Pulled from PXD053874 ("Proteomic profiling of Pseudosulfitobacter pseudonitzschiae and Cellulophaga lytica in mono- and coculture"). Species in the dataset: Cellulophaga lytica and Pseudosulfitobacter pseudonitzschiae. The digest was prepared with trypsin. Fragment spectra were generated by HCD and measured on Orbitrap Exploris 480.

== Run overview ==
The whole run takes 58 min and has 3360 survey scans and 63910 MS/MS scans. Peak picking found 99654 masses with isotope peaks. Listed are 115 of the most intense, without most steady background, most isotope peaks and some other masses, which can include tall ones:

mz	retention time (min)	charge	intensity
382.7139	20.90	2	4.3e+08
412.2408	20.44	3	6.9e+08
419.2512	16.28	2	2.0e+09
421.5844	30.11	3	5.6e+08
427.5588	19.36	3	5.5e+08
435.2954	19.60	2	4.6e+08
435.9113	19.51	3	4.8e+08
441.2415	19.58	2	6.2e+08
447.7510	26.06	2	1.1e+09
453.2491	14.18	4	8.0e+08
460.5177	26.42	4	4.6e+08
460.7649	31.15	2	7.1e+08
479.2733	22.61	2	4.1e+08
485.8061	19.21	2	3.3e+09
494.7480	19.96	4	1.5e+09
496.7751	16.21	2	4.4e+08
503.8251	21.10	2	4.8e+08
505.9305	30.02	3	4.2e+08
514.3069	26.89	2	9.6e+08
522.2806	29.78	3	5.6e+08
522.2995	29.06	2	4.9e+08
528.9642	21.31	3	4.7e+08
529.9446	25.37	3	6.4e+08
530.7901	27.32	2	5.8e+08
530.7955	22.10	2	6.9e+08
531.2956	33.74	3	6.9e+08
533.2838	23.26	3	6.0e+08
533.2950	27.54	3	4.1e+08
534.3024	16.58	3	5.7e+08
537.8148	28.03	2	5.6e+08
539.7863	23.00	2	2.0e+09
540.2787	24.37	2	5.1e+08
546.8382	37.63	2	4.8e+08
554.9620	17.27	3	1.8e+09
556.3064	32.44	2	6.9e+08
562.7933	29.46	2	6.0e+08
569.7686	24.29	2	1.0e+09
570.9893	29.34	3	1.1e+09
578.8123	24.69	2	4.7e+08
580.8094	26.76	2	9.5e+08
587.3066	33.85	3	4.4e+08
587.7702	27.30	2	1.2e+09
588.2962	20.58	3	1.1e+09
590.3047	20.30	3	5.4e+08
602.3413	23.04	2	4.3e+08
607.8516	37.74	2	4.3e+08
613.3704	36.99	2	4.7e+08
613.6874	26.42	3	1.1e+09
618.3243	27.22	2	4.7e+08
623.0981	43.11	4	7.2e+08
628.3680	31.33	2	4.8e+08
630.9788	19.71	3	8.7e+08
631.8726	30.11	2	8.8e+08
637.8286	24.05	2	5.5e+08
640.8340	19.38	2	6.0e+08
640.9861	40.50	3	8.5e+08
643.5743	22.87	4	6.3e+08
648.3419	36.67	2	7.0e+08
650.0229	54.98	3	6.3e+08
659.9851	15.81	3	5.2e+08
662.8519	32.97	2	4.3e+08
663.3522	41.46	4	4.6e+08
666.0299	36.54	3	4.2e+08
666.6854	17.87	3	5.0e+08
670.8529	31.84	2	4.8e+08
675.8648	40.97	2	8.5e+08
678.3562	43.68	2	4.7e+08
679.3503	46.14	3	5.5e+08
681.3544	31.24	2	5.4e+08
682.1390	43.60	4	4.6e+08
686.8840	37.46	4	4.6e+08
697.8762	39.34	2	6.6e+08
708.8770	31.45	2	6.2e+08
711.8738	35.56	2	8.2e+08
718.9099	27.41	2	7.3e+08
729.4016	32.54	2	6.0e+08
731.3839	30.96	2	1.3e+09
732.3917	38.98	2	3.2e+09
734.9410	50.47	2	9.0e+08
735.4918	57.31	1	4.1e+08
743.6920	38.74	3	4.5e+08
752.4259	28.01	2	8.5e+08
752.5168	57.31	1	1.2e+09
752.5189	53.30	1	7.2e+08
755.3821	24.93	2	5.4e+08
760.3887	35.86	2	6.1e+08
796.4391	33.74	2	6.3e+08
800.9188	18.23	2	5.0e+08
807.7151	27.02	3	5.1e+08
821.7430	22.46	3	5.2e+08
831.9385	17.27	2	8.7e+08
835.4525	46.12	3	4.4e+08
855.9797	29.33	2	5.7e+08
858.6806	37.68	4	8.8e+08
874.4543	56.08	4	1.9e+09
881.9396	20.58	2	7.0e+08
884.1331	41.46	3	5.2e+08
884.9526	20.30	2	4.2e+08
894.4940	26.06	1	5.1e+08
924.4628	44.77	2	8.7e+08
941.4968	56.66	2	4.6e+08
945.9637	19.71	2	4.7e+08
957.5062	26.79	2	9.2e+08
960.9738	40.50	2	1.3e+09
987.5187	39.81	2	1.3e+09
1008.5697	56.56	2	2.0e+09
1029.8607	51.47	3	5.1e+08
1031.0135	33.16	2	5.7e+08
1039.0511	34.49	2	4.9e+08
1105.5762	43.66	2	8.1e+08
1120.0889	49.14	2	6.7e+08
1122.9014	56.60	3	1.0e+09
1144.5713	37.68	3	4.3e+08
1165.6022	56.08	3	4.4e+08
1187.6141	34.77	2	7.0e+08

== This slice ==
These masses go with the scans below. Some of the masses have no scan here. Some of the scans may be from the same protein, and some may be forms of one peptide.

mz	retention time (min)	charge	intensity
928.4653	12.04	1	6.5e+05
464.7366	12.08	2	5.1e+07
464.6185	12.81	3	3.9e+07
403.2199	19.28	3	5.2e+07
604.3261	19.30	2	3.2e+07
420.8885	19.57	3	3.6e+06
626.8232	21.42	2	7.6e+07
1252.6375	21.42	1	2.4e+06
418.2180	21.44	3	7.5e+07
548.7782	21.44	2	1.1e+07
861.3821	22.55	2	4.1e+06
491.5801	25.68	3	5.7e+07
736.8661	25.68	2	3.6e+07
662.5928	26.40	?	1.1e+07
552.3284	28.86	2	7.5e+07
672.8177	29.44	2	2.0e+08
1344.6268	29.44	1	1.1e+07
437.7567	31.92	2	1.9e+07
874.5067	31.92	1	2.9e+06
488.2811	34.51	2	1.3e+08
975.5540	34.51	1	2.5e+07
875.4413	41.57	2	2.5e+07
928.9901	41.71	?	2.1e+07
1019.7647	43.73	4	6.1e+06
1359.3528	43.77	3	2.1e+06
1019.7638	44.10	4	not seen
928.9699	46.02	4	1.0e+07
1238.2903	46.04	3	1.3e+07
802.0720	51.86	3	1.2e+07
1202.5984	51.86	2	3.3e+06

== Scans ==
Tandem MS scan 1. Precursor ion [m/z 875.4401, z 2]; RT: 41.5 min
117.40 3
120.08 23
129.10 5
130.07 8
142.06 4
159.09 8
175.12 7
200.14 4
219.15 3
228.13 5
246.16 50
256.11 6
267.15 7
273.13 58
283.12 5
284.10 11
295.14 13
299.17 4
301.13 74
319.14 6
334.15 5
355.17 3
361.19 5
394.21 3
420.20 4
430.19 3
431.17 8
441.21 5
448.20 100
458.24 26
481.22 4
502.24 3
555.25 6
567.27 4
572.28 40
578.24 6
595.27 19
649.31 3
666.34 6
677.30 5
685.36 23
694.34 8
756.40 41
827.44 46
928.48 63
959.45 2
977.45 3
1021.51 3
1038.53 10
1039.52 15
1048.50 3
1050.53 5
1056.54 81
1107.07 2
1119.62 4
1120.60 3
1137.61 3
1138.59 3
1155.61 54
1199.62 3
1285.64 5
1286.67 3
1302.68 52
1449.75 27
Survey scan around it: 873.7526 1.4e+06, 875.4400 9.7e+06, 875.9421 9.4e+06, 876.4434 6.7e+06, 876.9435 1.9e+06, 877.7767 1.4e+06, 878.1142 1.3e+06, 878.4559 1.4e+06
Peptide: NWFFVQTAAINPDAR, probability 0.99
Assigned peaks:
  120.08 imm(F)
  159.09 imm(W)
  175.12 y1
  200.14 internal VQ-28
  228.13 internal VQ
  246.16 y2
  267.15 internal FF-28
  273.13 a2
  283.12 b2-18
  284.10 b2-17
  295.14 internal FF
  299.17 internal AIN
  301.13 b2
  334.15 internal WF
  361.19 y3
  394.21 internal FFV
  420.20 a3
  430.19 b3-18
  431.17 b3-17
  441.21 y4-17
  448.20 b3
  458.24 y4
  481.22 internal WFF
  555.25 y5-17
  567.27 a4
  572.28 y5
  578.24 b4-17
  595.27 b4
  666.34 a5
  677.30 b5-17
  685.36 y6
  694.34 b5
  756.40 y7
  827.44 y8
  928.48 y9
  977.45 b8-17
  1038.53 y10-18
  1039.52 y10-17
  1056.54 y10
  1137.61 y11-18
  1138.59 y11-17
  1155.61 y11
  1302.68 y12
  1449.75 y13

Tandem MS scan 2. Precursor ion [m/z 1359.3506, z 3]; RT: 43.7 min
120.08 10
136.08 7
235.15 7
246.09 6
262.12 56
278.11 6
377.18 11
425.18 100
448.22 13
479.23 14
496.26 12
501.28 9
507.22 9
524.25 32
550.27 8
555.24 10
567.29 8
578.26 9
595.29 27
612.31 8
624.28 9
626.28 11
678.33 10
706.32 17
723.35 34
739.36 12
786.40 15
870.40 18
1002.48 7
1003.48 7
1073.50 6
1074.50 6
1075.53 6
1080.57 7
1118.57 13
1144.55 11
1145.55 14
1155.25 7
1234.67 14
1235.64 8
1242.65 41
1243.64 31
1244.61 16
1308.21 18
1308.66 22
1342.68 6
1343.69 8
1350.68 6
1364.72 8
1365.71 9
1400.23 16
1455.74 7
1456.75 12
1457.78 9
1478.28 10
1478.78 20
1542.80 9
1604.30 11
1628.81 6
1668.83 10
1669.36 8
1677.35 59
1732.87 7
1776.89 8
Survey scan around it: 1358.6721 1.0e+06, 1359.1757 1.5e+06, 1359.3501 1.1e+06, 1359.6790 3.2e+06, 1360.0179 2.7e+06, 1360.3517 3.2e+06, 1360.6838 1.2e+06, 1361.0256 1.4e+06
Peptide: FNYVAQPGDEGVALMPNIGVYDKYSISWGYRPILDK, probability 0.90
Assigned peaks:
  120.08 imm(F)
  136.08 imm(Y)
  262.12 b2
  278.11 internal NY
  377.18 internal NYV
  425.18 b3
  448.22 internal NYVA
  496.26 a4
  507.22 b4-17
  524.25 b4
  555.24 internal PGDEGV
  567.29 a5
  578.26 b5-17
  595.29 b5
  706.32 b6-17
  723.35 b6
  1080.57 y18^2+
  1234.67 y10
  1242.65 y21^2+
  1364.72 y23^2+
  1400.23 y24^2+
  1478.28 y26^2+
  1478.78 y26^2+ isotope
  1542.80 y27^2+
  1628.81 y29^2+
  1668.83 y30-17^2+
  1677.35 y30^2+
  1732.87 y31-17^2+
  1776.89 y32^2+
Likely also present: NMVTGAAQMDGAILVVAATDGPMPQTR (2+, m/z 1358.17): b2 246.09, y4 501.28, y7 786.40, y10 1073.50, y13 1342.68

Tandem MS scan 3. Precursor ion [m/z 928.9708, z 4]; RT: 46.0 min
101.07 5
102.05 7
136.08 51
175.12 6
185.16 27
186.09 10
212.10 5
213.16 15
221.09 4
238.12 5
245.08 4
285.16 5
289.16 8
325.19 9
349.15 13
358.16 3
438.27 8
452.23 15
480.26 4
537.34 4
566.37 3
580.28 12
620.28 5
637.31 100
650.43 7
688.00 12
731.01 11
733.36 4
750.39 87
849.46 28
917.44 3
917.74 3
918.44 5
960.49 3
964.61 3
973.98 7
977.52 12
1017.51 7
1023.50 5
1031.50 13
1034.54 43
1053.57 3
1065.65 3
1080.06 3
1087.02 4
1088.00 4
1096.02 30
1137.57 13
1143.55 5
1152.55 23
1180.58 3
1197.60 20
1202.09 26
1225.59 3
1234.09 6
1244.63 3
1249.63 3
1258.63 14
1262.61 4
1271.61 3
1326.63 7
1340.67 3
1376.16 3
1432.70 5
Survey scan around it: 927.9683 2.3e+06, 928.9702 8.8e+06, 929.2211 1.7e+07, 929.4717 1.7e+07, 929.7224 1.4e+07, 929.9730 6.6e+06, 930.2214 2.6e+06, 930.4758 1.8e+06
Peptide: IVPNLIKWTAEDGKSYDDLDELYGQVLGQYNR, probability 0.99
Assigned peaks:
  101.07 imm(Q)
  102.05 imm(E)
  136.08 imm(Y)
  175.12 y1
  185.16 a2
  186.09 internal GQ
  212.10 internal PN
  213.16 b2
  221.09 internal YG
  245.08 internal ED
  285.16 internal GQV
  289.16 y2
  325.19 internal PNL
  349.15 internal YGQ
  358.16 internal LDE
  438.27 internal PNLI
  452.23 y3
  537.34 b5
  566.37 internal PNLIK
  580.28 y4
  620.28 y5-17
  637.31 y5
  650.43 b6
  733.36 y6-17
  750.39 y6
  849.46 y7
  960.49 y8-17
  977.52 y8
  1017.51 y9-17
  1034.54 y9
  1065.65 b9
  1080.06 b19^2+
  1137.57 b20^2+
  1180.58 y10-17
  1197.60 y10
  1202.09 b21^2+
  1249.63 b22-18^2+
  1258.63 b22^2+
  1432.70 b25^2+

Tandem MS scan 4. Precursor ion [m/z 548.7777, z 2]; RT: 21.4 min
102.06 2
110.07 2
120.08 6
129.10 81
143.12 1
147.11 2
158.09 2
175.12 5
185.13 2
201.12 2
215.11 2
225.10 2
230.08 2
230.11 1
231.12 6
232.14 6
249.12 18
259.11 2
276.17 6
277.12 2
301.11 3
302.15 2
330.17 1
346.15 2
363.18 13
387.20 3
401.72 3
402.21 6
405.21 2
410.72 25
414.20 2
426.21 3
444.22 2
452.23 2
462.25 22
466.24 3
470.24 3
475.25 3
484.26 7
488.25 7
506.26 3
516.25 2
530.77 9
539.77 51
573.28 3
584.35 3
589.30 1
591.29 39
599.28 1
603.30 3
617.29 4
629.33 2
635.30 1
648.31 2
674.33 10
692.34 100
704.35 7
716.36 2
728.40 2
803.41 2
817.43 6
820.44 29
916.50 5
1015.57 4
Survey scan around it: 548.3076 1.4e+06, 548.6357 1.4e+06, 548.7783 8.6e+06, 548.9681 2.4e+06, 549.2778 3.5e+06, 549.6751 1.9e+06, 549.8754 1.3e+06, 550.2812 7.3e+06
Peptide: EFKTEVMGR, probability 0.99
Assigned peaks:
  102.06 a1
  120.08 imm(F)
  158.09 y1-17
  175.12 y1
  215.11 y2-17
  231.12 internal VM
  232.14 y2
  249.12 a2
  259.11 b2-18
  276.17 internal FK
  277.12 b2
  330.17 internal TEV
  346.15 y3-17
  363.18 y3
  387.20 b3-18
  401.72 y7-18^2+
  402.21 y7-17^2+
  405.21 b3
  410.72 y7^2+
  462.25 y4
  475.25 y8-18^2+
  484.26 y8^2+
  488.25 b4-18
  506.26 b4
  539.77 precursor-18^2+
  573.28 y5-18
  591.29 y5
  617.29 b5-18
  635.30 b5
  674.33 y6-18
  692.34 y6
  716.36 b6-18
  803.41 y7-17
  820.44 y7

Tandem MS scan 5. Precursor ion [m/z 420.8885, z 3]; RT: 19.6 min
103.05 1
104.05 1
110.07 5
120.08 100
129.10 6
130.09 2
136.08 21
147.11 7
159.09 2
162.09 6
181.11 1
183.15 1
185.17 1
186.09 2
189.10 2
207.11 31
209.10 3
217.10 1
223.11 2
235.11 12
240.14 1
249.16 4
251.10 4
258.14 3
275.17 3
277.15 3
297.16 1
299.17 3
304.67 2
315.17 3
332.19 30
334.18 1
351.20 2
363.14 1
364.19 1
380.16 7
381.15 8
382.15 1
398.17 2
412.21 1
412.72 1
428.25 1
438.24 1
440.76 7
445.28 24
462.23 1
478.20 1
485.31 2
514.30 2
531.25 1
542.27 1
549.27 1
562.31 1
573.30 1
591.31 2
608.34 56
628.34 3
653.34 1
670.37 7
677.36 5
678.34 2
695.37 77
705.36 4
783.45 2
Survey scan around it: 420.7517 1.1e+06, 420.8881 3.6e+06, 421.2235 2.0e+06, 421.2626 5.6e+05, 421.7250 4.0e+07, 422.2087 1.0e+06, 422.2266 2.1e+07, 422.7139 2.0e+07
Peptide: HAGDPLYRFGK, probability 0.99
Assigned peaks:
  110.07 imm(H)
  120.08 imm(F)
  129.10 y1-18
  130.09 y1-17
  136.08 imm(Y)
  147.11 y1
  181.11 a2
  209.10 b2
  334.18 y3-17
  351.20 y3
  363.14 b4-18
  381.15 b4
  440.76 y7^2+
  478.20 b5
  549.27 b10-17^2+
  653.34 y5-17
  670.37 y5
  783.45 y6

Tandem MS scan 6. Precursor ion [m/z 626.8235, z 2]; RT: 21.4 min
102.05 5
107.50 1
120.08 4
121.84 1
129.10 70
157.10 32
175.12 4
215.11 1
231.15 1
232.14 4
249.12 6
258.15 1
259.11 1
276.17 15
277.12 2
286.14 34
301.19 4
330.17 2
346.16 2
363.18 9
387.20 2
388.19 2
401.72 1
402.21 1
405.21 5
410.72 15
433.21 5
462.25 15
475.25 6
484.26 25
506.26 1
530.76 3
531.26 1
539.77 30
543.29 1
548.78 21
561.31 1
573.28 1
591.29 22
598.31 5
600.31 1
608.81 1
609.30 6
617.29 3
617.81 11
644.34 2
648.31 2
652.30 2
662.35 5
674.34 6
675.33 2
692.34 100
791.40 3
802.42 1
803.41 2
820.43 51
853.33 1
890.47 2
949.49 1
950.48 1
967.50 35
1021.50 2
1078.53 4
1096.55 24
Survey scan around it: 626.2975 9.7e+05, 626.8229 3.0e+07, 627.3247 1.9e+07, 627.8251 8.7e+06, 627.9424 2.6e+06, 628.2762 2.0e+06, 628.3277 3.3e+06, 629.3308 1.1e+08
Relative to scan 4, the neutral mass is about 156.09 Da heavier. The two peak together, so the shorter may have broken off the longer in the ion source. Recurring here: scan 4's y2, y3, y4, y5, y6, y7, y7^2+ and y8^2+. Moved by the same mass: scan 4's b2 to 433.21 (b4 here), b3 to 561.31 (b5 here), b4 to 662.35 (b6 here).
Peptide: GVEFKTEVMGR, probability 0.99
Assigned peaks:
  102.05 imm(E)
  120.08 imm(F)
  129.10 a2
  157.10 b2
  175.12 y1
  215.11 y2-17
  232.14 y2
  249.12 internal EF-28
  258.15 a3
  259.11 internal EF-18
  276.17 internal FK
  277.12 internal EF
  286.14 b3
  330.17 internal TEV
  346.16 y3-17
  363.18 y3
  401.72 y7-18^2+
  402.21 y7-17^2+
  405.21 a4
  410.72 y7^2+
  433.21 b4
  462.25 y4
  475.25 y8-18^2+
  484.26 y8^2+
  506.26 internal EFKT
  530.76 b10-18^2+
  539.77 b10^2+
  548.78 y9^2+
  561.31 b5
  573.28 y5-18
  591.29 y5
  598.31 y10^2+
  617.81 precursor-18^2+
  644.34 b6-18
  662.35 b6
  674.34 y6-18
  692.34 y6
  802.42 y7-18
  803.41 y7-17
  820.43 y7
  949.49 y8-18
  950.48 y8-17
  967.50 y8
  1021.50 b9
  1078.53 b10
  1096.55 y9

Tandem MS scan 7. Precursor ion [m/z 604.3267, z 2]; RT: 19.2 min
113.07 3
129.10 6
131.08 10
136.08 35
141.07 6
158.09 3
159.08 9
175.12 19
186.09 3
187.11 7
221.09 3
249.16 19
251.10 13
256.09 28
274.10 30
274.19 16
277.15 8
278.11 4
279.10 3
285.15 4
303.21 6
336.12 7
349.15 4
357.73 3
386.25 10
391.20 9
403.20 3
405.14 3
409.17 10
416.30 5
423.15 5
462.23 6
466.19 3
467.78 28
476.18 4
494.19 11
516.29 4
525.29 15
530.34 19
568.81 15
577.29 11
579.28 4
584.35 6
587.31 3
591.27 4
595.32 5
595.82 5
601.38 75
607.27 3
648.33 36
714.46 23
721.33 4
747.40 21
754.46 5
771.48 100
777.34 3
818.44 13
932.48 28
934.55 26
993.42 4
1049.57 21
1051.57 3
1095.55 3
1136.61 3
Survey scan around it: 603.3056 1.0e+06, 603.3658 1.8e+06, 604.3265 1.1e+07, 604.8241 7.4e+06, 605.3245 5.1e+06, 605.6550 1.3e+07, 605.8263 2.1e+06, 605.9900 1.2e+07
Peptide: ASDYGIANLKR, probability 0.99
Assigned peaks:
  131.08 a2
  136.08 imm(Y)
  141.07 b2-18
  158.09 y1-17
  159.08 b2
  175.12 y1
  186.09 internal AN
  221.09 internal YG
  251.10 internal DY-28
  256.09 b3-18
  274.10 b3
  279.10 internal DY
  303.21 y2
  336.12 internal DYG
  357.73 y6^2+
  386.25 y7^2+
  416.30 y3
  423.15 internal SDYG
  466.19 a5
  467.78 y8^2+
  476.18 b5-18
  494.19 b5
  516.29 y9-18^2+
  525.29 y9^2+
  530.34 y4
  568.81 y10^2+
  579.28 a6
  584.35 y5-17
  595.32 precursor-18^2+
  595.82 precursor-18^2+ isotope
  601.38 y5
  607.27 b6
  714.46 y6
  754.46 y7-17
  771.48 y7
  934.55 y8
  1049.57 y9
  1136.61 y10
Likely also present: LYNAVASTDVR (2+, m/z 604.81): y2 274.19, b2 277.15, b3 391.20, b4 462.23, y5 577.29, y6 648.33, y7 747.40, y8 818.44, y9 932.48, y10 1095.55

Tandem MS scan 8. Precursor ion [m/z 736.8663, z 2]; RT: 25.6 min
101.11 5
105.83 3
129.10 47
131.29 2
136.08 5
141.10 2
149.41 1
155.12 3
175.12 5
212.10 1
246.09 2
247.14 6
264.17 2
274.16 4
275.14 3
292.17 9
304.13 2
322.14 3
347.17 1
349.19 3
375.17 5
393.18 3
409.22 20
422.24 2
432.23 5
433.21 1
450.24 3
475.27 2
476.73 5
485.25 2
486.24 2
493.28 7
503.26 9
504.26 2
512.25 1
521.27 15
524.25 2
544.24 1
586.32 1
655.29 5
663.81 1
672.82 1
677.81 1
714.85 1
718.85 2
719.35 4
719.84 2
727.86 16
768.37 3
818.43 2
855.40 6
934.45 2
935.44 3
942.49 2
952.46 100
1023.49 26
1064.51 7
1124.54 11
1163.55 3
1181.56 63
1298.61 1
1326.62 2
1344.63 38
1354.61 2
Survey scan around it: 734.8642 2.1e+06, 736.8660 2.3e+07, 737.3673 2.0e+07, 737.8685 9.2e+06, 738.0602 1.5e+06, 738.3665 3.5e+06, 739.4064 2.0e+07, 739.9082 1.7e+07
Peptide: KYGTAPSIMDYAR, probability 0.99
Assigned peaks:
  101.11 a1
  136.08 imm(Y)
  175.12 y1
  264.17 a2
  274.16 b2-18
  275.14 b2-17
  292.17 b2
  304.13 internal YGT-18
  322.14 internal YGT
  349.19 b3
  393.18 internal YGTA
  409.22 y3
  422.24 a4
  432.23 b4-18
  433.21 b4-17
  450.24 b4
  476.73 y8^2+
  493.28 a5
  503.26 b5-18
  512.25 y9^2+
  521.27 b5
  524.25 y4
  544.24 internal PSIMD
  655.29 y5
  663.81 y12-18^2+
  672.82 y12^2+
  727.86 precursor-18^2+
  768.37 y6
  855.40 y7
  934.45 y8-18
  935.44 y8-17
  952.46 y8
  1023.49 y9
  1064.51 b10
  1124.54 y10
  1163.55 y11-18
  1181.56 y11
  1298.61 b12
  1326.62 y12-18
  1344.63 y12

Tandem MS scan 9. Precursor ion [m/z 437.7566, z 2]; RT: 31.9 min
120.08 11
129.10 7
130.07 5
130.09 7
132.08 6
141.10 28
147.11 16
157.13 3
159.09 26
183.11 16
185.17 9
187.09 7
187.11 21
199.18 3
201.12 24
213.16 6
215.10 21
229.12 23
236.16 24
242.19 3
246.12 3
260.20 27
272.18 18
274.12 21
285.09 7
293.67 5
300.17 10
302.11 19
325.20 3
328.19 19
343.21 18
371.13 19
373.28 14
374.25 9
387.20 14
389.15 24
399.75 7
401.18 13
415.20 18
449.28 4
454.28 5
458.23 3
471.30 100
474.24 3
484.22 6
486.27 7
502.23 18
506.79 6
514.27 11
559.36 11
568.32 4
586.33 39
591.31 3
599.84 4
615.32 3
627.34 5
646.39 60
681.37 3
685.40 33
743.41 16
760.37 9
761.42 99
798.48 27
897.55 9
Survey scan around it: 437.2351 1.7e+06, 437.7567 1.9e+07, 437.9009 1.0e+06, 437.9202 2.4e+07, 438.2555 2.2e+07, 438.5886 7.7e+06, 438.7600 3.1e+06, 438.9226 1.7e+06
Peptide: LDSWILK, probability 0.99
Assigned peaks:
  129.10 y1-18
  130.09 y1-17
  147.11 y1
  159.09 imm(W)
  201.12 a2
  229.12 b2
  242.19 y2-18
  260.20 y2
  371.13 internal DSW-18
  373.28 y3
  387.20 internal SWI
  389.15 internal DSW
  474.24 a4
  484.22 b4-18
  502.23 b4
  559.36 y4
  615.32 b5
  646.39 y5
  743.41 y6-18
  761.42 y6

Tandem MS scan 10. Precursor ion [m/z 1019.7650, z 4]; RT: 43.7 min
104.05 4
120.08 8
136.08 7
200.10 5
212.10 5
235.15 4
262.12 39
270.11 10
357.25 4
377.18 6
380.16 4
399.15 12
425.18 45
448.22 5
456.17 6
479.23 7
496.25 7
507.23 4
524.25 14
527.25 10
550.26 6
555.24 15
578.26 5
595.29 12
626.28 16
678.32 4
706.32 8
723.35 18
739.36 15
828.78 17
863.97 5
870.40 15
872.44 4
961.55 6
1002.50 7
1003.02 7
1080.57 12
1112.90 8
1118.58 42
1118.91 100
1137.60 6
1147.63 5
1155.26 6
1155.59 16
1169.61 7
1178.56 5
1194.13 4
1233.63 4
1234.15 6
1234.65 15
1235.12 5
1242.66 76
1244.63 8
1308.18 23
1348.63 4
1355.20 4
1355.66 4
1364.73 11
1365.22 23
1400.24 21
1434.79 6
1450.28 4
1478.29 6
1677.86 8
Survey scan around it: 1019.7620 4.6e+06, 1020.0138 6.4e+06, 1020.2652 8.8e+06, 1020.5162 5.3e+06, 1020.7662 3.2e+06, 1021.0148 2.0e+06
Same neutral mass as scan 2, at another charge and at about the same time. Shared peaks include that scan's b5, b6, y10, y18^2+, y21^2+, y23^2+, y24^2+ and y26^2+.
Peptide: FNYVAQPGDEGVALMPNIGVYDKYSISWGYRPILDK, probability 0.90
Assigned peaks:
  104.05 imm(M)
  120.08 imm(F)
  136.08 imm(Y)
  200.10 internal AQ
  212.10 internal PN
  262.12 b2
  270.11 internal PGD
  399.15 internal PGDE
  425.18 b3
  448.22 internal NYVA
  507.23 b4-17
  524.25 b4
  555.24 internal PGDEGV
  578.26 b5-17
  595.29 b5
  706.32 b6-17
  723.35 b6
  828.78 y21^3+
  872.44 y22^3+
  961.55 y8
  1002.50 y16^2+
  1080.57 y18^2+
  1118.58 y30^3+
  1118.91 y30^3+ isotope
  1147.63 y9
  1194.13 y20^2+
  1233.63 y21-18^2+
  1234.15 y21-17^2+
  1234.65 y10
  1242.66 y21^2+
  1308.18 y22^2+
  1348.63 b13
  1364.73 y23^2+
  1365.22 y23^2+ isotope
  1400.24 y24^2+
  1434.79 y12
  1478.29 y26^2+

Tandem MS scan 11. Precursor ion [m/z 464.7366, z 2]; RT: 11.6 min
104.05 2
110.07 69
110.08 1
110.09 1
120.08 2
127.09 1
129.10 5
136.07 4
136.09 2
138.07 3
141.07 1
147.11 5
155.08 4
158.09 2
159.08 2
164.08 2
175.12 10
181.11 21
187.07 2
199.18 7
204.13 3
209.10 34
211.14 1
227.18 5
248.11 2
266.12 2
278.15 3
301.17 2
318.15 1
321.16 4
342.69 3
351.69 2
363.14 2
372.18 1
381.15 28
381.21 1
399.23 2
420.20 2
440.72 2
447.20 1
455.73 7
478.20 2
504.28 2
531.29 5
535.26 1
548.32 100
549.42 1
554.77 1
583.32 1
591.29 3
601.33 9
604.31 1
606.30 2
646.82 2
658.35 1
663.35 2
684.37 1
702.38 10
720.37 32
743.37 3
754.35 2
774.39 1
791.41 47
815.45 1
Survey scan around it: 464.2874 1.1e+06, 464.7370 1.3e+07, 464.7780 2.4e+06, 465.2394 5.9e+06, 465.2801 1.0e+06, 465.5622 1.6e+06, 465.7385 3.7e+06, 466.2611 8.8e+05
Compared with scan 5, this peptide measures about 332.19 Da lighter. Shared peaks include that scan's b2, b4 and b5.
Peptide: HAGDPLYR, probability 0.99
Assigned peaks:
  110.07 imm(H)
  136.07 imm(Y)
  158.09 y1-17
  175.12 y1
  181.11 a2
  209.10 b2
  211.14 internal PL
  248.11 b3-18
  266.12 b3
  321.16 y2-17
  363.14 b4-18
  381.15 b4
  455.73 precursor-18^2+
  478.20 b5
  531.29 y4-17
  548.32 y4
  591.29 b6
  663.35 y5
  720.37 y6
  754.35 b7
  791.41 y7

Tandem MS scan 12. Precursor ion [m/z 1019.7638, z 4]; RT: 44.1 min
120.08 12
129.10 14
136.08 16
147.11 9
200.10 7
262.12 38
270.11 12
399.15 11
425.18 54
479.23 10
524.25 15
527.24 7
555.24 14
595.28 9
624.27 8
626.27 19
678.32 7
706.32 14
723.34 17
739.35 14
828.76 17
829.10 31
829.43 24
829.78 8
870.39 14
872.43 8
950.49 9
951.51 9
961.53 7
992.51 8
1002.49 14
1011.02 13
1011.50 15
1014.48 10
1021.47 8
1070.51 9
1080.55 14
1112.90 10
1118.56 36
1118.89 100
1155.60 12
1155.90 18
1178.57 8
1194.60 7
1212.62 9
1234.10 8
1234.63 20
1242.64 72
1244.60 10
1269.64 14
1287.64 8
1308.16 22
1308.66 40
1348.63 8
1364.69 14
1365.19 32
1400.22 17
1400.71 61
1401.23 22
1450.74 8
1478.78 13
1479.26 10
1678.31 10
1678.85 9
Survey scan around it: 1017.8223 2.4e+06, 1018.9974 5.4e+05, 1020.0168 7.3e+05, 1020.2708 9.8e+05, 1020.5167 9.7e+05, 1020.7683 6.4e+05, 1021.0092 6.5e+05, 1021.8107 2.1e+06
The same neutral mass as scan 2, at another charge and at about the same time. Shared peaks include that scan's b2, b3, b4, b5, b6, y18^2+, y21^2+ and y24^2+.
Peptide: FNYVAQPGDEGVALMPNIGVYDKYSISWGYRPILDK, probability 0.90
Assigned peaks:
  120.08 imm(F)
  129.10 y1-18
  136.08 imm(Y)
  147.11 y1
  262.12 b2
  270.11 internal PGD
  399.15 internal PGDE
  425.18 b3
  524.25 b4
  555.24 internal PGDEGV
  595.28 b5
  706.32 b6-17
  723.34 b6
  828.76 y21^3+
  829.10 y21^3+ isotope
  872.43 y22^3+
  961.53 y8
  1080.55 y18^2+
  1118.56 y30^3+
  1118.89 y30^3+ isotope
  1234.10 y21-17^2+
  1234.63 b33^3+
  1242.64 y21^2+
  1308.16 y22^2+
  1308.66 y22^2+ isotope
  1348.63 b13
  1364.69 y23^2+
  1365.19 y23^2+ isotope
  1400.22 y24^2+

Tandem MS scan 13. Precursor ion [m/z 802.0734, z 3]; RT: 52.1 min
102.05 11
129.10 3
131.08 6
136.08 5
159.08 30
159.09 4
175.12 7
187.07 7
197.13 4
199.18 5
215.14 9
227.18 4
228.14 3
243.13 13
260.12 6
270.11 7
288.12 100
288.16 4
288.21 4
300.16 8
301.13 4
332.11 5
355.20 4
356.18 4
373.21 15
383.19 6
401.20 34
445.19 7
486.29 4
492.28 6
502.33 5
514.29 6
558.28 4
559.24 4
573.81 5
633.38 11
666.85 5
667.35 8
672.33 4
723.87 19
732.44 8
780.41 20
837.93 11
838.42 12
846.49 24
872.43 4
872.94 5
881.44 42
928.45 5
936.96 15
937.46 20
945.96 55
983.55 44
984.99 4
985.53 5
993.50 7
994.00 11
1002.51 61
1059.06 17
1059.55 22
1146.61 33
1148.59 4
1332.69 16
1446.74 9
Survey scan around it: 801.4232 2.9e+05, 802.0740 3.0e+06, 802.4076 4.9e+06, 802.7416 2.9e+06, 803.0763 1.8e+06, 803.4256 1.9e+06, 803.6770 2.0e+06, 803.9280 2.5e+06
Peptide: TGEILESDINWYHNVMTLLR, probability 0.99
Assigned peaks:
  102.05 imm(E)
  131.08 a2
  136.08 imm(Y)
  159.08 b2
  159.09 imm(W)
  175.12 y1
  187.07 internal GE
  197.13 internal TL-18
  199.18 internal IL-28
  215.14 internal TL
  227.18 internal IL
  228.14 internal IN
  243.13 internal EI
  260.12 a3
  270.11 b3-18
  288.12 b3
  288.21 y2
  300.16 internal GEI
  301.13 internal NW
  332.11 internal ESD
  373.21 a4
  383.19 b4-18
  401.20 b4
  445.19 internal LESD
  486.29 a5
  492.28 y8^2+
  502.33 y4
  514.29 b5
  573.81 y9^2+
  633.38 y5
  666.85 y10^2+
  667.35 y10^2+ isotope
  723.87 y11^2+
  732.44 y6
  780.41 y12^2+
  837.93 y13^2+
  838.42 y13^2+ isotope
  846.49 y7
  872.94 y14-17^2+
  881.44 y14^2+
  936.96 y15-18^2+
  937.46 y15-17^2+
  945.96 y15^2+
  983.55 y8
  993.50 y16-18^2+
  994.00 y16-17^2+
  1002.51 y16^2+
  1146.61 y9
  1332.69 y10
  1446.74 y11

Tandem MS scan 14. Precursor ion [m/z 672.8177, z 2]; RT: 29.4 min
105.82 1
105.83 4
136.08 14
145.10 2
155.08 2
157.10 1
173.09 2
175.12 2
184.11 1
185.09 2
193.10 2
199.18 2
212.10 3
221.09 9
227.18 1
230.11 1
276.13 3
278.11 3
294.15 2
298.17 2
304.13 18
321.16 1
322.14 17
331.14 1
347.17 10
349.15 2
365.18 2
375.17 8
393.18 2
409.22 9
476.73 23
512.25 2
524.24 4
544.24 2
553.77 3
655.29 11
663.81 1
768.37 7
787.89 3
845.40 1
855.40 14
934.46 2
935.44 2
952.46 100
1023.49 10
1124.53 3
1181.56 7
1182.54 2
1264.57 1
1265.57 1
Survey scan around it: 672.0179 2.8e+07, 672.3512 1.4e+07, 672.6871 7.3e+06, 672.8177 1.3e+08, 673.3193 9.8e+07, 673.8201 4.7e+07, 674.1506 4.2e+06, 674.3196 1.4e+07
Relative to scan 8, the neutral mass is about 128.10 Da lighter. Recurring here: scan 8's y5, y6, y7, y8, y8^2+, y9, y9^2+ and y11. Moved by the same mass: scan 8's b3 to 221.09 (b2 here), b4 to 322.14 (b3 here), b5 to 393.18 (b4 here).
Peptide: YGTAPSIMDYAR, probability 0.99
Assigned peaks:
  136.08 imm(Y)
  145.10 internal TA-28
  155.08 internal TA-18
  157.10 internal PS-28
  173.09 internal TA
  175.12 y1
  185.09 internal PS
  193.10 a2
  212.10 internal GTA-18
  221.09 b2
  230.11 internal GTA
  294.15 a3
  298.17 internal PSI
  304.13 b3-18
  322.14 b3
  365.18 a4
  375.17 b4-18
  393.18 b4
  409.22 y3
  476.73 y8^2+
  512.25 y9^2+
  524.24 y4
  544.24 internal PSIMD
  553.77 y10-18^2+
  655.29 y5
  663.81 precursor-18^2+
  768.37 y6
  855.40 y7
  952.46 y8
  1023.49 y9
  1181.56 y11

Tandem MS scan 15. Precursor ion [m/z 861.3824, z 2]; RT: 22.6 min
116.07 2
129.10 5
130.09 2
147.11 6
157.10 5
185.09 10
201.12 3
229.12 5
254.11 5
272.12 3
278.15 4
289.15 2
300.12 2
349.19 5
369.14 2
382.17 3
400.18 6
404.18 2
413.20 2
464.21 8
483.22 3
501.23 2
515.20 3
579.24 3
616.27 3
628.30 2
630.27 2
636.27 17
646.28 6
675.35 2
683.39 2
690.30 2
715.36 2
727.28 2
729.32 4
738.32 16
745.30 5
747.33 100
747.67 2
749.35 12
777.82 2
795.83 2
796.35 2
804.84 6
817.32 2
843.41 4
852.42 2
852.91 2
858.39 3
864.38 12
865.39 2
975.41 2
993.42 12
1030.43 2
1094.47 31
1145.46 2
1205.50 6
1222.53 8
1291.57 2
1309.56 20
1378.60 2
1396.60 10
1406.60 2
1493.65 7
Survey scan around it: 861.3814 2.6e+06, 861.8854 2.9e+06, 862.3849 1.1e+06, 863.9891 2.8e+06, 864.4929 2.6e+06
Peptide: IDPSSQTEDLGDDAMK, probability 0.99
Assigned peaks:
  129.10 y1-18
  130.09 y1-17
  147.11 y1
  157.10 internal PS-28
  185.09 internal PS
  201.12 a2
  229.12 b2
  254.11 internal PSS-18
  272.12 internal PSS
  278.15 y2
  300.12 internal DPS
  349.19 y3
  404.18 internal SSQT
  413.20 b4
  464.21 y4
  501.23 internal PSSQT
  628.30 b6
  636.27 y6
  646.28 y12-18^2+
  738.32 y14-18^2+
  747.33 y14^2+
  749.35 y7
  795.83 y15-18^2+
  804.84 y15^2+
  858.39 b8
  864.38 y8
  975.41 y9-18
  993.42 y9
  1094.47 y10
  1205.50 y11-17
  1222.53 y11
  1309.56 y12
  1396.60 y13
  1493.65 y14

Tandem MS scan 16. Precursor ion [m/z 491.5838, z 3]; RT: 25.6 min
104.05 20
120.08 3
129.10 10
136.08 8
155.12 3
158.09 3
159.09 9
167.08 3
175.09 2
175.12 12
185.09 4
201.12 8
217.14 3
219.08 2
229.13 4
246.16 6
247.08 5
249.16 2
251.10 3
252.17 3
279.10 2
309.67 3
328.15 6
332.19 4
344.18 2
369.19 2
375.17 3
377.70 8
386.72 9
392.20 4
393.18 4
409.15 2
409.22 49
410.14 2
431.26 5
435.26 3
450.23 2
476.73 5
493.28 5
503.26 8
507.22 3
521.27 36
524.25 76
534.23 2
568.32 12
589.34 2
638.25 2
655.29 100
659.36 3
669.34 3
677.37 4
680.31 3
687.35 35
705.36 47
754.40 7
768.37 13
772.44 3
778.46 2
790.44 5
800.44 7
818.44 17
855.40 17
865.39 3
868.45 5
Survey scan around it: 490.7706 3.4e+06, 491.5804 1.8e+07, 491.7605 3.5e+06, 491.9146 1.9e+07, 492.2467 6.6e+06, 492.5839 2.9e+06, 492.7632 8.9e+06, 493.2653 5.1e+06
Same neutral mass as scan 8, at another charge and at about the same time. Shared peaks include scan 8's b5, y1, y3, y4, y5, y6, y7 and y8^2+.
Peptide: KYGTAPSIMDYAR, probability 0.90
Assigned peaks:
  104.05 imm(M)
  136.08 imm(Y)
  158.09 y1-17
  167.08 internal PS-18
  175.12 y1
  185.09 internal PS
  201.12 internal SI
  219.08 internal MD-28
  229.13 y2-17
  246.16 y2
  247.08 internal MD
  251.10 internal DY-28
  279.10 internal DY
  309.67 b6^2+
  328.15 y5^2+
  344.18 b7-18^2+
  392.20 y3-17
  393.18 internal YGTA
  409.22 y3
  410.14 internal MDY
  450.23 b4
  476.73 y8^2+
  493.28 a5
  503.26 b5-18
  507.22 y4-17
  521.27 b5
  524.25 y4
  638.25 y5-17
  655.29 y5
  677.37 a7
  687.35 b7-18
  705.36 b7
  768.37 y6
  800.44 b8-18
  818.44 b8
  855.40 y7

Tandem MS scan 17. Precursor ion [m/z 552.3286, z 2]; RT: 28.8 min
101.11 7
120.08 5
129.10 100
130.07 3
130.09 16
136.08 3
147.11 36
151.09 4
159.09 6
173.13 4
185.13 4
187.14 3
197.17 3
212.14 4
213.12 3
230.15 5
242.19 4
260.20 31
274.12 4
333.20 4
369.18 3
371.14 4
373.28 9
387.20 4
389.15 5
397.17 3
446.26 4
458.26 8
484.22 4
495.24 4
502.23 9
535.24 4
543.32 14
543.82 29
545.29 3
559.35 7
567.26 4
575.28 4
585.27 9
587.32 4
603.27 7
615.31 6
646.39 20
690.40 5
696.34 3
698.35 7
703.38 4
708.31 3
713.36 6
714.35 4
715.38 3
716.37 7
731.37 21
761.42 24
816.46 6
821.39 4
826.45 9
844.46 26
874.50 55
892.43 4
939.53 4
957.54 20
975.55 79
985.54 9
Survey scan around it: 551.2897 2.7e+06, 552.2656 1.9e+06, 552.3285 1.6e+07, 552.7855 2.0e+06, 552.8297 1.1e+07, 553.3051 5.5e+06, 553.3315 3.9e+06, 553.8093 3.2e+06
Against scan 9, this peptide measures about 229.14 Da heavier. Shared peaks include that scan's y1, y2, y3, y5 and y6. Moved by the same mass: scan 9's b2 to 458.26 (b4 here), b4 to 731.37 (b6 here), b5 to 844.46 (b7 here).
Peptide: KTLDSWILK, probability 0.99
Assigned peaks:
  101.11 a1
  129.10 y1-18
  130.09 y1-17
  147.11 y1
  159.09 imm(W)
  212.14 b2-18
  213.12 b2-17
  230.15 b2
  242.19 y2-18
  260.20 y2
  274.12 internal SW
  371.14 internal DSW-18
  373.28 y3
  387.20 internal SWI
  389.15 internal DSW
  458.26 b4
  502.23 internal LDSW
  543.32 precursor-18^2+
  543.82 precursor-17^2+
  545.29 b5
  646.39 y5
  713.36 b6-18
  731.37 b6
  761.42 y6
  816.46 a7
  826.45 b7-18
  844.46 b7
  874.50 y7
  939.53 b8-18
  957.54 b8
  975.55 y8

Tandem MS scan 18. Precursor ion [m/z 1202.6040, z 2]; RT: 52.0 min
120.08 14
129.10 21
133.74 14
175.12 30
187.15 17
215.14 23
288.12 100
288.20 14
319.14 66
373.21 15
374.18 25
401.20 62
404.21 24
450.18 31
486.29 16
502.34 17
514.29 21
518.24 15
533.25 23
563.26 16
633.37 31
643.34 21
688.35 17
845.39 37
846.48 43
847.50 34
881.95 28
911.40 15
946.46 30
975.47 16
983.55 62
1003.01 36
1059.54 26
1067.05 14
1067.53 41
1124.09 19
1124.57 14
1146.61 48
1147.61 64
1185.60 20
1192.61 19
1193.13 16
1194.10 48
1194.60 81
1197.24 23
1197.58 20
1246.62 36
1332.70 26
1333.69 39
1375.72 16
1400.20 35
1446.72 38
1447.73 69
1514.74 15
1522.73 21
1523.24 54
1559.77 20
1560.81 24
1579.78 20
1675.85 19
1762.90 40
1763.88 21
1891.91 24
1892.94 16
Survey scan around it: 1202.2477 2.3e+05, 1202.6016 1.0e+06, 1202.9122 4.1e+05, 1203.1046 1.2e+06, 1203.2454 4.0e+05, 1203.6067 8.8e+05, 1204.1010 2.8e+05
The same neutral mass as scan 13, in a different charge state and at about the same time. Shared peaks include scan 13's y2, y4, y5, y7, y8, y9, y10 and y11.
Peptide: TGEILESDINWYHNVMTLLR, probability 0.99
Assigned peaks:
  175.12 y1
  288.12 b3
  288.20 y2
  373.21 a4
  401.20 b4
  486.29 a5
  502.34 y4
  514.29 b5
  633.37 y5
  643.34 b6
  845.39 b8
  846.48 y7
  983.55 y8
  1146.61 y9
  1147.61 y9 isotope
  1194.10 precursor-17^2+
  1194.60 precursor-17^2+ isotope
  1332.70 y10
  1446.72 y11
Likely also present: GFNMIMDGELDHLPESAFNLKGTIEEAIEAGEK (3+, m/z 1202.58): b3 319.14, y4 404.21, b4 450.18, b5 563.26, y9 975.47, y12 1246.62

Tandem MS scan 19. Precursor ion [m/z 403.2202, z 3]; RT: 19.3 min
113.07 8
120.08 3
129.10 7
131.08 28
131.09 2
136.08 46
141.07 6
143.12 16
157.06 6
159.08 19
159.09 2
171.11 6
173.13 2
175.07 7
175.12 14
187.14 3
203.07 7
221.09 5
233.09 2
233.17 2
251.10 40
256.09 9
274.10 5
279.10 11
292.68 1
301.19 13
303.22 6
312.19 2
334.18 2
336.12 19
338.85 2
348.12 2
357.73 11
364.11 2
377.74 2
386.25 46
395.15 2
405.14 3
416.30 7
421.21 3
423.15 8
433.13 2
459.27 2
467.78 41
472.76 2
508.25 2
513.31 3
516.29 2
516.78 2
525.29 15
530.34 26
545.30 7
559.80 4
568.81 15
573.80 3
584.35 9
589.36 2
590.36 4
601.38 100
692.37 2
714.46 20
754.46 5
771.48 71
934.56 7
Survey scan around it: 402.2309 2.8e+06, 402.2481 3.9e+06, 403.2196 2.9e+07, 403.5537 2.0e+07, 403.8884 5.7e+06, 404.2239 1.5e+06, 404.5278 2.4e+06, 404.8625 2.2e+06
Same neutral mass as scan 7, in a different charge state and at about the same time. Recurring here: scan 7's y5, y6, y6^2+, y7, y7^2+, y8^2+, y9^2+ and y10^2+.
Peptide: ASDYGIANLKR, probability 0.99
Assigned peaks:
  131.08 a2
  136.08 imm(Y)
  141.07 b2-18
  143.12 internal GI-28
  159.08 b2
  171.11 internal GI
  175.07 internal SD-28
  175.12 y1
  203.07 internal SD
  221.09 internal YG
  251.10 internal DY-28
  256.09 b3-18
  274.10 b3
  279.10 internal DY
  292.68 y5-17^2+
  301.19 y5^2+
  303.22 y2
  312.19 y8^3+
  334.18 internal YGI
  336.12 internal DYG
  357.73 y6^2+
  377.74 y7-17^2+
  386.25 y7^2+
  416.30 y3
  423.15 internal SDYG
  459.27 y8-17^2+
  467.78 y8^2+
  513.31 y4-17
  516.29 y9-18^2+
  516.78 y9-17^2+
  525.29 y9^2+
  530.34 y4
  559.80 y10-18^2+
  568.81 y10^2+
  584.35 y5-17
  601.38 y5
  714.46 y6
  754.46 y7-17
  771.48 y7

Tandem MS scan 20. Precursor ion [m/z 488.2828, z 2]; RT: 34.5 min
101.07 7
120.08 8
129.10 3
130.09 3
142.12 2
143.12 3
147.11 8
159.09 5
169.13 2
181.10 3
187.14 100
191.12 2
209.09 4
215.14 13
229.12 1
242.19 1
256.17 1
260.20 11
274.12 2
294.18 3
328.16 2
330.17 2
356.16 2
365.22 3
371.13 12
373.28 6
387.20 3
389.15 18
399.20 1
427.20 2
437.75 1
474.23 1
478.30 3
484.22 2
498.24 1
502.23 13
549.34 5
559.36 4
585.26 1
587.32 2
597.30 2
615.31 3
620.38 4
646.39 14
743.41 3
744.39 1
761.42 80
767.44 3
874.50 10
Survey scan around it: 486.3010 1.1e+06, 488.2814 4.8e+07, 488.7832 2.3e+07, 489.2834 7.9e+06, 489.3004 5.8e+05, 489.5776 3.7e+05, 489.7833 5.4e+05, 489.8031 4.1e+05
Relative to scan 9, this peptide measures about 101.05 Da heavier. Shared peaks include that scan's y1, y2, y3, y4, y5 and y6. Moved by the same mass: that scan's b2 to 330.17 (b3 here).
Peptide: TLDSWILK, probability 0.99
Assigned peaks:
  129.10 y1-18
  130.09 y1-17
  147.11 y1
  159.09 imm(W)
  187.14 a2
  215.14 b2
  229.12 internal LD
  242.19 y2-18
  260.20 y2
  274.12 internal SW
  330.17 b3
  371.13 internal DSW-18
  373.28 y3
  387.20 internal SWI
  389.15 internal DSW
  437.75 y7^2+
  502.23 internal LDSW
  559.36 y4
  585.26 b5-18
  646.39 y5
  743.41 y6-18
  744.39 y6-17
  761.42 y6
  874.50 y7

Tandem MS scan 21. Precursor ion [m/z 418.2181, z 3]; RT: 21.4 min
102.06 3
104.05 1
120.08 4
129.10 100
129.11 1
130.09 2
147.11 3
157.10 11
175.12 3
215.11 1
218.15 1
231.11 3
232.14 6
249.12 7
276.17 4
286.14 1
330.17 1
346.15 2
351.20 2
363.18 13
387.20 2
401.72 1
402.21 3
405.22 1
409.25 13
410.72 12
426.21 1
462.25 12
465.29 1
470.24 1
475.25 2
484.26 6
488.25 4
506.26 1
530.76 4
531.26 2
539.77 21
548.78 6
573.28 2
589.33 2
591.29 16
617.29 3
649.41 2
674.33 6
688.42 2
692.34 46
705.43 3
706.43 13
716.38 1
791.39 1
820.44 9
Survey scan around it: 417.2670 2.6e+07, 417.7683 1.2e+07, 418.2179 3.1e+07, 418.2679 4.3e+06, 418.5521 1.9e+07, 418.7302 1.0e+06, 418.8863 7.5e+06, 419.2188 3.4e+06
Same neutral mass as scan 6, in a different charge state and at about the same time. Recurring here: scan 6's y3, y4, y5, y6, y7, y7^2+, y8^2+ and y9^2+.
Peptide: GVEFKTEVMGR, probability 0.99
Assigned peaks:
  102.06 imm(E)
  104.05 imm(M)
  120.08 imm(F)
  129.10 a2
  129.11 imm(R)
  157.10 b2
  175.12 y1
  215.11 y2-17
  232.14 y2
  276.17 internal FK
  286.14 b3
  330.17 internal TEV
  346.15 y3-17
  363.18 y3
  387.20 b7-18^2+
  401.72 y7-18^2+
  402.21 y7-17^2+
  405.22 internal EFK
  410.72 y7^2+
  462.25 y4
  475.25 y8-18^2+
  484.26 y8^2+
  506.26 internal EFKT
  530.76 b10-18^2+
  539.77 b10^2+
  548.78 y9^2+
  573.28 y5-18
  591.29 y5
  674.33 y6-18
  692.34 y6
  791.39 b7
  820.44 y7

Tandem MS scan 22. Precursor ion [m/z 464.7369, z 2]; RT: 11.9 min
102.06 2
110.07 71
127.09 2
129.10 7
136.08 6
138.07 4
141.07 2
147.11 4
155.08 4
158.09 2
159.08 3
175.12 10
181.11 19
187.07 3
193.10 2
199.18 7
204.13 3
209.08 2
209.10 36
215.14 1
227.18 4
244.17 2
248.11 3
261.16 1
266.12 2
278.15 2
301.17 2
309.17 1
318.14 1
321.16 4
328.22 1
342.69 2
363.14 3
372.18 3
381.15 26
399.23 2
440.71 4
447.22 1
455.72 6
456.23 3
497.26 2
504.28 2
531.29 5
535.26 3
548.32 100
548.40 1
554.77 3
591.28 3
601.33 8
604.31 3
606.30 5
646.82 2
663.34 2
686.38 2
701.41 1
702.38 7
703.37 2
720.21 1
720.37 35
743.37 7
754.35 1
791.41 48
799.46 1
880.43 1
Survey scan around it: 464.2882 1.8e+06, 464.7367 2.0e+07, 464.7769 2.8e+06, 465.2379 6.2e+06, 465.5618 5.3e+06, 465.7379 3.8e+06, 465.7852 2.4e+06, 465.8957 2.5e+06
Same precursor as scan 11 and at about the same time. Shared peaks include scan 11's b4, b6, b7, y1, y4, y5, y6 and y7.
Peptide: HAGDPLYR, probability 0.99
Assigned peaks:
  110.07 imm(H)
  136.08 imm(Y)
  158.09 y1-17
  175.12 y1
  181.11 a2
  209.10 b2
  248.11 b3-18
  266.12 b3
  321.16 y2-17
  363.14 b4-18
  381.15 b4
  531.29 y4-17
  548.32 y4
  591.28 b6
  663.34 y5
  720.37 y6
  754.35 b7
  791.41 y7

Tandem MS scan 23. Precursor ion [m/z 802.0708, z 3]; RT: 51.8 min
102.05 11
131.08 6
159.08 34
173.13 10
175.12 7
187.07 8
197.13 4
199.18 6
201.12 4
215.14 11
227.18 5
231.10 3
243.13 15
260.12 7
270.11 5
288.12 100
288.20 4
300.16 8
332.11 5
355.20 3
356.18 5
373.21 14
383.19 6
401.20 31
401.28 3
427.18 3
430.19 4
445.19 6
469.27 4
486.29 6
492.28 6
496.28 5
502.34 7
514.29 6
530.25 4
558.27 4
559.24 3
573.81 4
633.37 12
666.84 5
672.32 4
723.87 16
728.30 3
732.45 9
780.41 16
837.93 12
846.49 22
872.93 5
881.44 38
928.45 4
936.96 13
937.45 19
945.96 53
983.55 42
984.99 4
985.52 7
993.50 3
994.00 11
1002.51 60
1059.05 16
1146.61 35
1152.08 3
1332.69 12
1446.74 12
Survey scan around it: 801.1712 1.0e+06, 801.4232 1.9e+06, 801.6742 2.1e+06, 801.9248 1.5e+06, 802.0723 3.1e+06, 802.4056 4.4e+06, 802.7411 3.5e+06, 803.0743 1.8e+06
Same neutral mass as scan 18, in a different charge state and at about the same time. The peaks in common include that scan's y2, y4, y5, y7, y8, y9, y10 and y11.
Peptide: TGEILESDINWYHNVMTLLR, probability 0.99
Assigned peaks:
  102.05 imm(E)
  131.08 a2
  159.08 b2
  175.12 y1
  187.07 internal GE
  197.13 internal TL-18
  199.18 internal IL-28
  215.14 internal TL
  227.18 internal IL
  243.13 internal EI
  260.12 a3
  270.11 b3-18
  288.12 b3
  288.20 y2
  300.16 internal GEI
  332.11 internal ESD
  373.21 a4
  383.19 b4-18
  401.20 b4
  401.28 y3
  430.19 internal SDIN
  445.19 internal LESD
  486.29 a5
  492.28 y8^2+
  496.28 b5-18
  502.34 y4
  514.29 b5
  573.81 y9^2+
  633.37 y5
  666.84 y10^2+
  723.87 y11^2+
  732.45 y6
  780.41 y12^2+
  837.93 y13^2+
  846.49 y7
  872.93 y14-17^2+
  881.44 y14^2+
  936.96 y15-18^2+
  937.45 y15-17^2+
  945.96 y15^2+
  983.55 y8
  993.50 y16-18^2+
  994.00 y16-17^2+
  1002.51 y16^2+
  1059.05 y17^2+
  1146.61 y9
  1152.08 y19^2+
  1332.69 y10
  1446.74 y11

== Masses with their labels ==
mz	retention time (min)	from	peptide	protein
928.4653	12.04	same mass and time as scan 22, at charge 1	HAGDPLYR	Zinc-dependent metalloprotease (F0RBB3)
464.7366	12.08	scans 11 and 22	HAGDPLYR	Zinc-dependent metalloprotease (F0RBB3)
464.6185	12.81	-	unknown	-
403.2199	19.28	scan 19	ASDYGIANLKR	Zinc-dependent metalloprotease (F0RBB3)
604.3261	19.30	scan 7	ASDYGIANLKR	Zinc-dependent metalloprotease (F0RBB3)
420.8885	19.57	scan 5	HAGDPLYRFGK	Zinc-dependent metalloprotease (F0RBB3)
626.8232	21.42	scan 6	GVEFKTEVMGR	Zinc-dependent metalloprotease (F0RBB3)
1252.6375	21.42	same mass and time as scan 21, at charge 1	GVEFKTEVMGR	Zinc-dependent metalloprotease (F0RBB3)
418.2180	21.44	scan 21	GVEFKTEVMGR	Zinc-dependent metalloprotease (F0RBB3)
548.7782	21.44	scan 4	EFKTEVMGR	Zinc-dependent metalloprotease (F0RBB3)
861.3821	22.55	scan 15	IDPSSQTEDLGDDAMK	Zinc-dependent metalloprotease (F0RBB3)
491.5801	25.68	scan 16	KYGTAPSIMDYAR	Zinc-dependent metalloprotease (F0RBB3)
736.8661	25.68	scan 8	KYGTAPSIMDYAR	Zinc-dependent metalloprotease (F0RBB3)
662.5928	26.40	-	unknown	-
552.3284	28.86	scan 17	KTLDSWILK	Zinc-dependent metalloprotease (F0RBB3)
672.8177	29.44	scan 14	YGTAPSIMDYAR	Zinc-dependent metalloprotease (F0RBB3)
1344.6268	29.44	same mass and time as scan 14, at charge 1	YGTAPSIMDYAR	Zinc-dependent metalloprotease (F0RBB3)
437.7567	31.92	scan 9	LDSWILK	Zinc-dependent metalloprotease (F0RBB3)
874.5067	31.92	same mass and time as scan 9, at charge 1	LDSWILK	Zinc-dependent metalloprotease (F0RBB3)
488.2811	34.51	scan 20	TLDSWILK	Zinc-dependent metalloprotease (F0RBB3)
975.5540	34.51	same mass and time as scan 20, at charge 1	TLDSWILK	Zinc-dependent metalloprotease (F0RBB3)
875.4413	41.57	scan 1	NWFFVQTAAINPDAR	Zinc-dependent metalloprotease (F0RBB3)
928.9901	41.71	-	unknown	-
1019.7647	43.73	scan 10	FNYVAQPGDEGVALMPNIGVYDKYSISWGYRPILDK	Zinc-dependent metalloprotease (F0RBB3)
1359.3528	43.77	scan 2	FNYVAQPGDEGVALMPNIGVYDKYSISWGYRPILDK	Zinc-dependent metalloprotease (F0RBB3)
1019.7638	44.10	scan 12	FNYVAQPGDEGVALMPNIGVYDKYSISWGYRPILDK	Zinc-dependent metalloprotease (F0RBB3)
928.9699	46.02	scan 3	IVPNLIKWTAEDGKSYDDLDELYGQVLGQYNR	Zinc-dependent metalloprotease (F0RBB3)
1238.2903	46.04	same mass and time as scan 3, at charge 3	IVPNLIKWTAEDGKSYDDLDELYGQVLGQYNR	Zinc-dependent metalloprotease (F0RBB3)
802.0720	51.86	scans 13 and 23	TGEILESDINWYHNVMTLLR	Zinc-dependent metalloprotease (F0RBB3)
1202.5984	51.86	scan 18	TGEILESDINWYHNVMTLLR	Zinc-dependent metalloprotease (F0RBB3)

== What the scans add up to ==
- Scans 1, 2, 3, 4, 5, 6, 7, 8, 9, 10, 11, 12, 13, 14, 15, 16, 17, 18, 19, 20, 21, 22 and 23: 15 peptides of Zinc-dependent metalloprotease (Celly_0681, F0RBB3). These scans cover residues 396-441, 480-528, 535-554 and 560-618 of its 826 residues.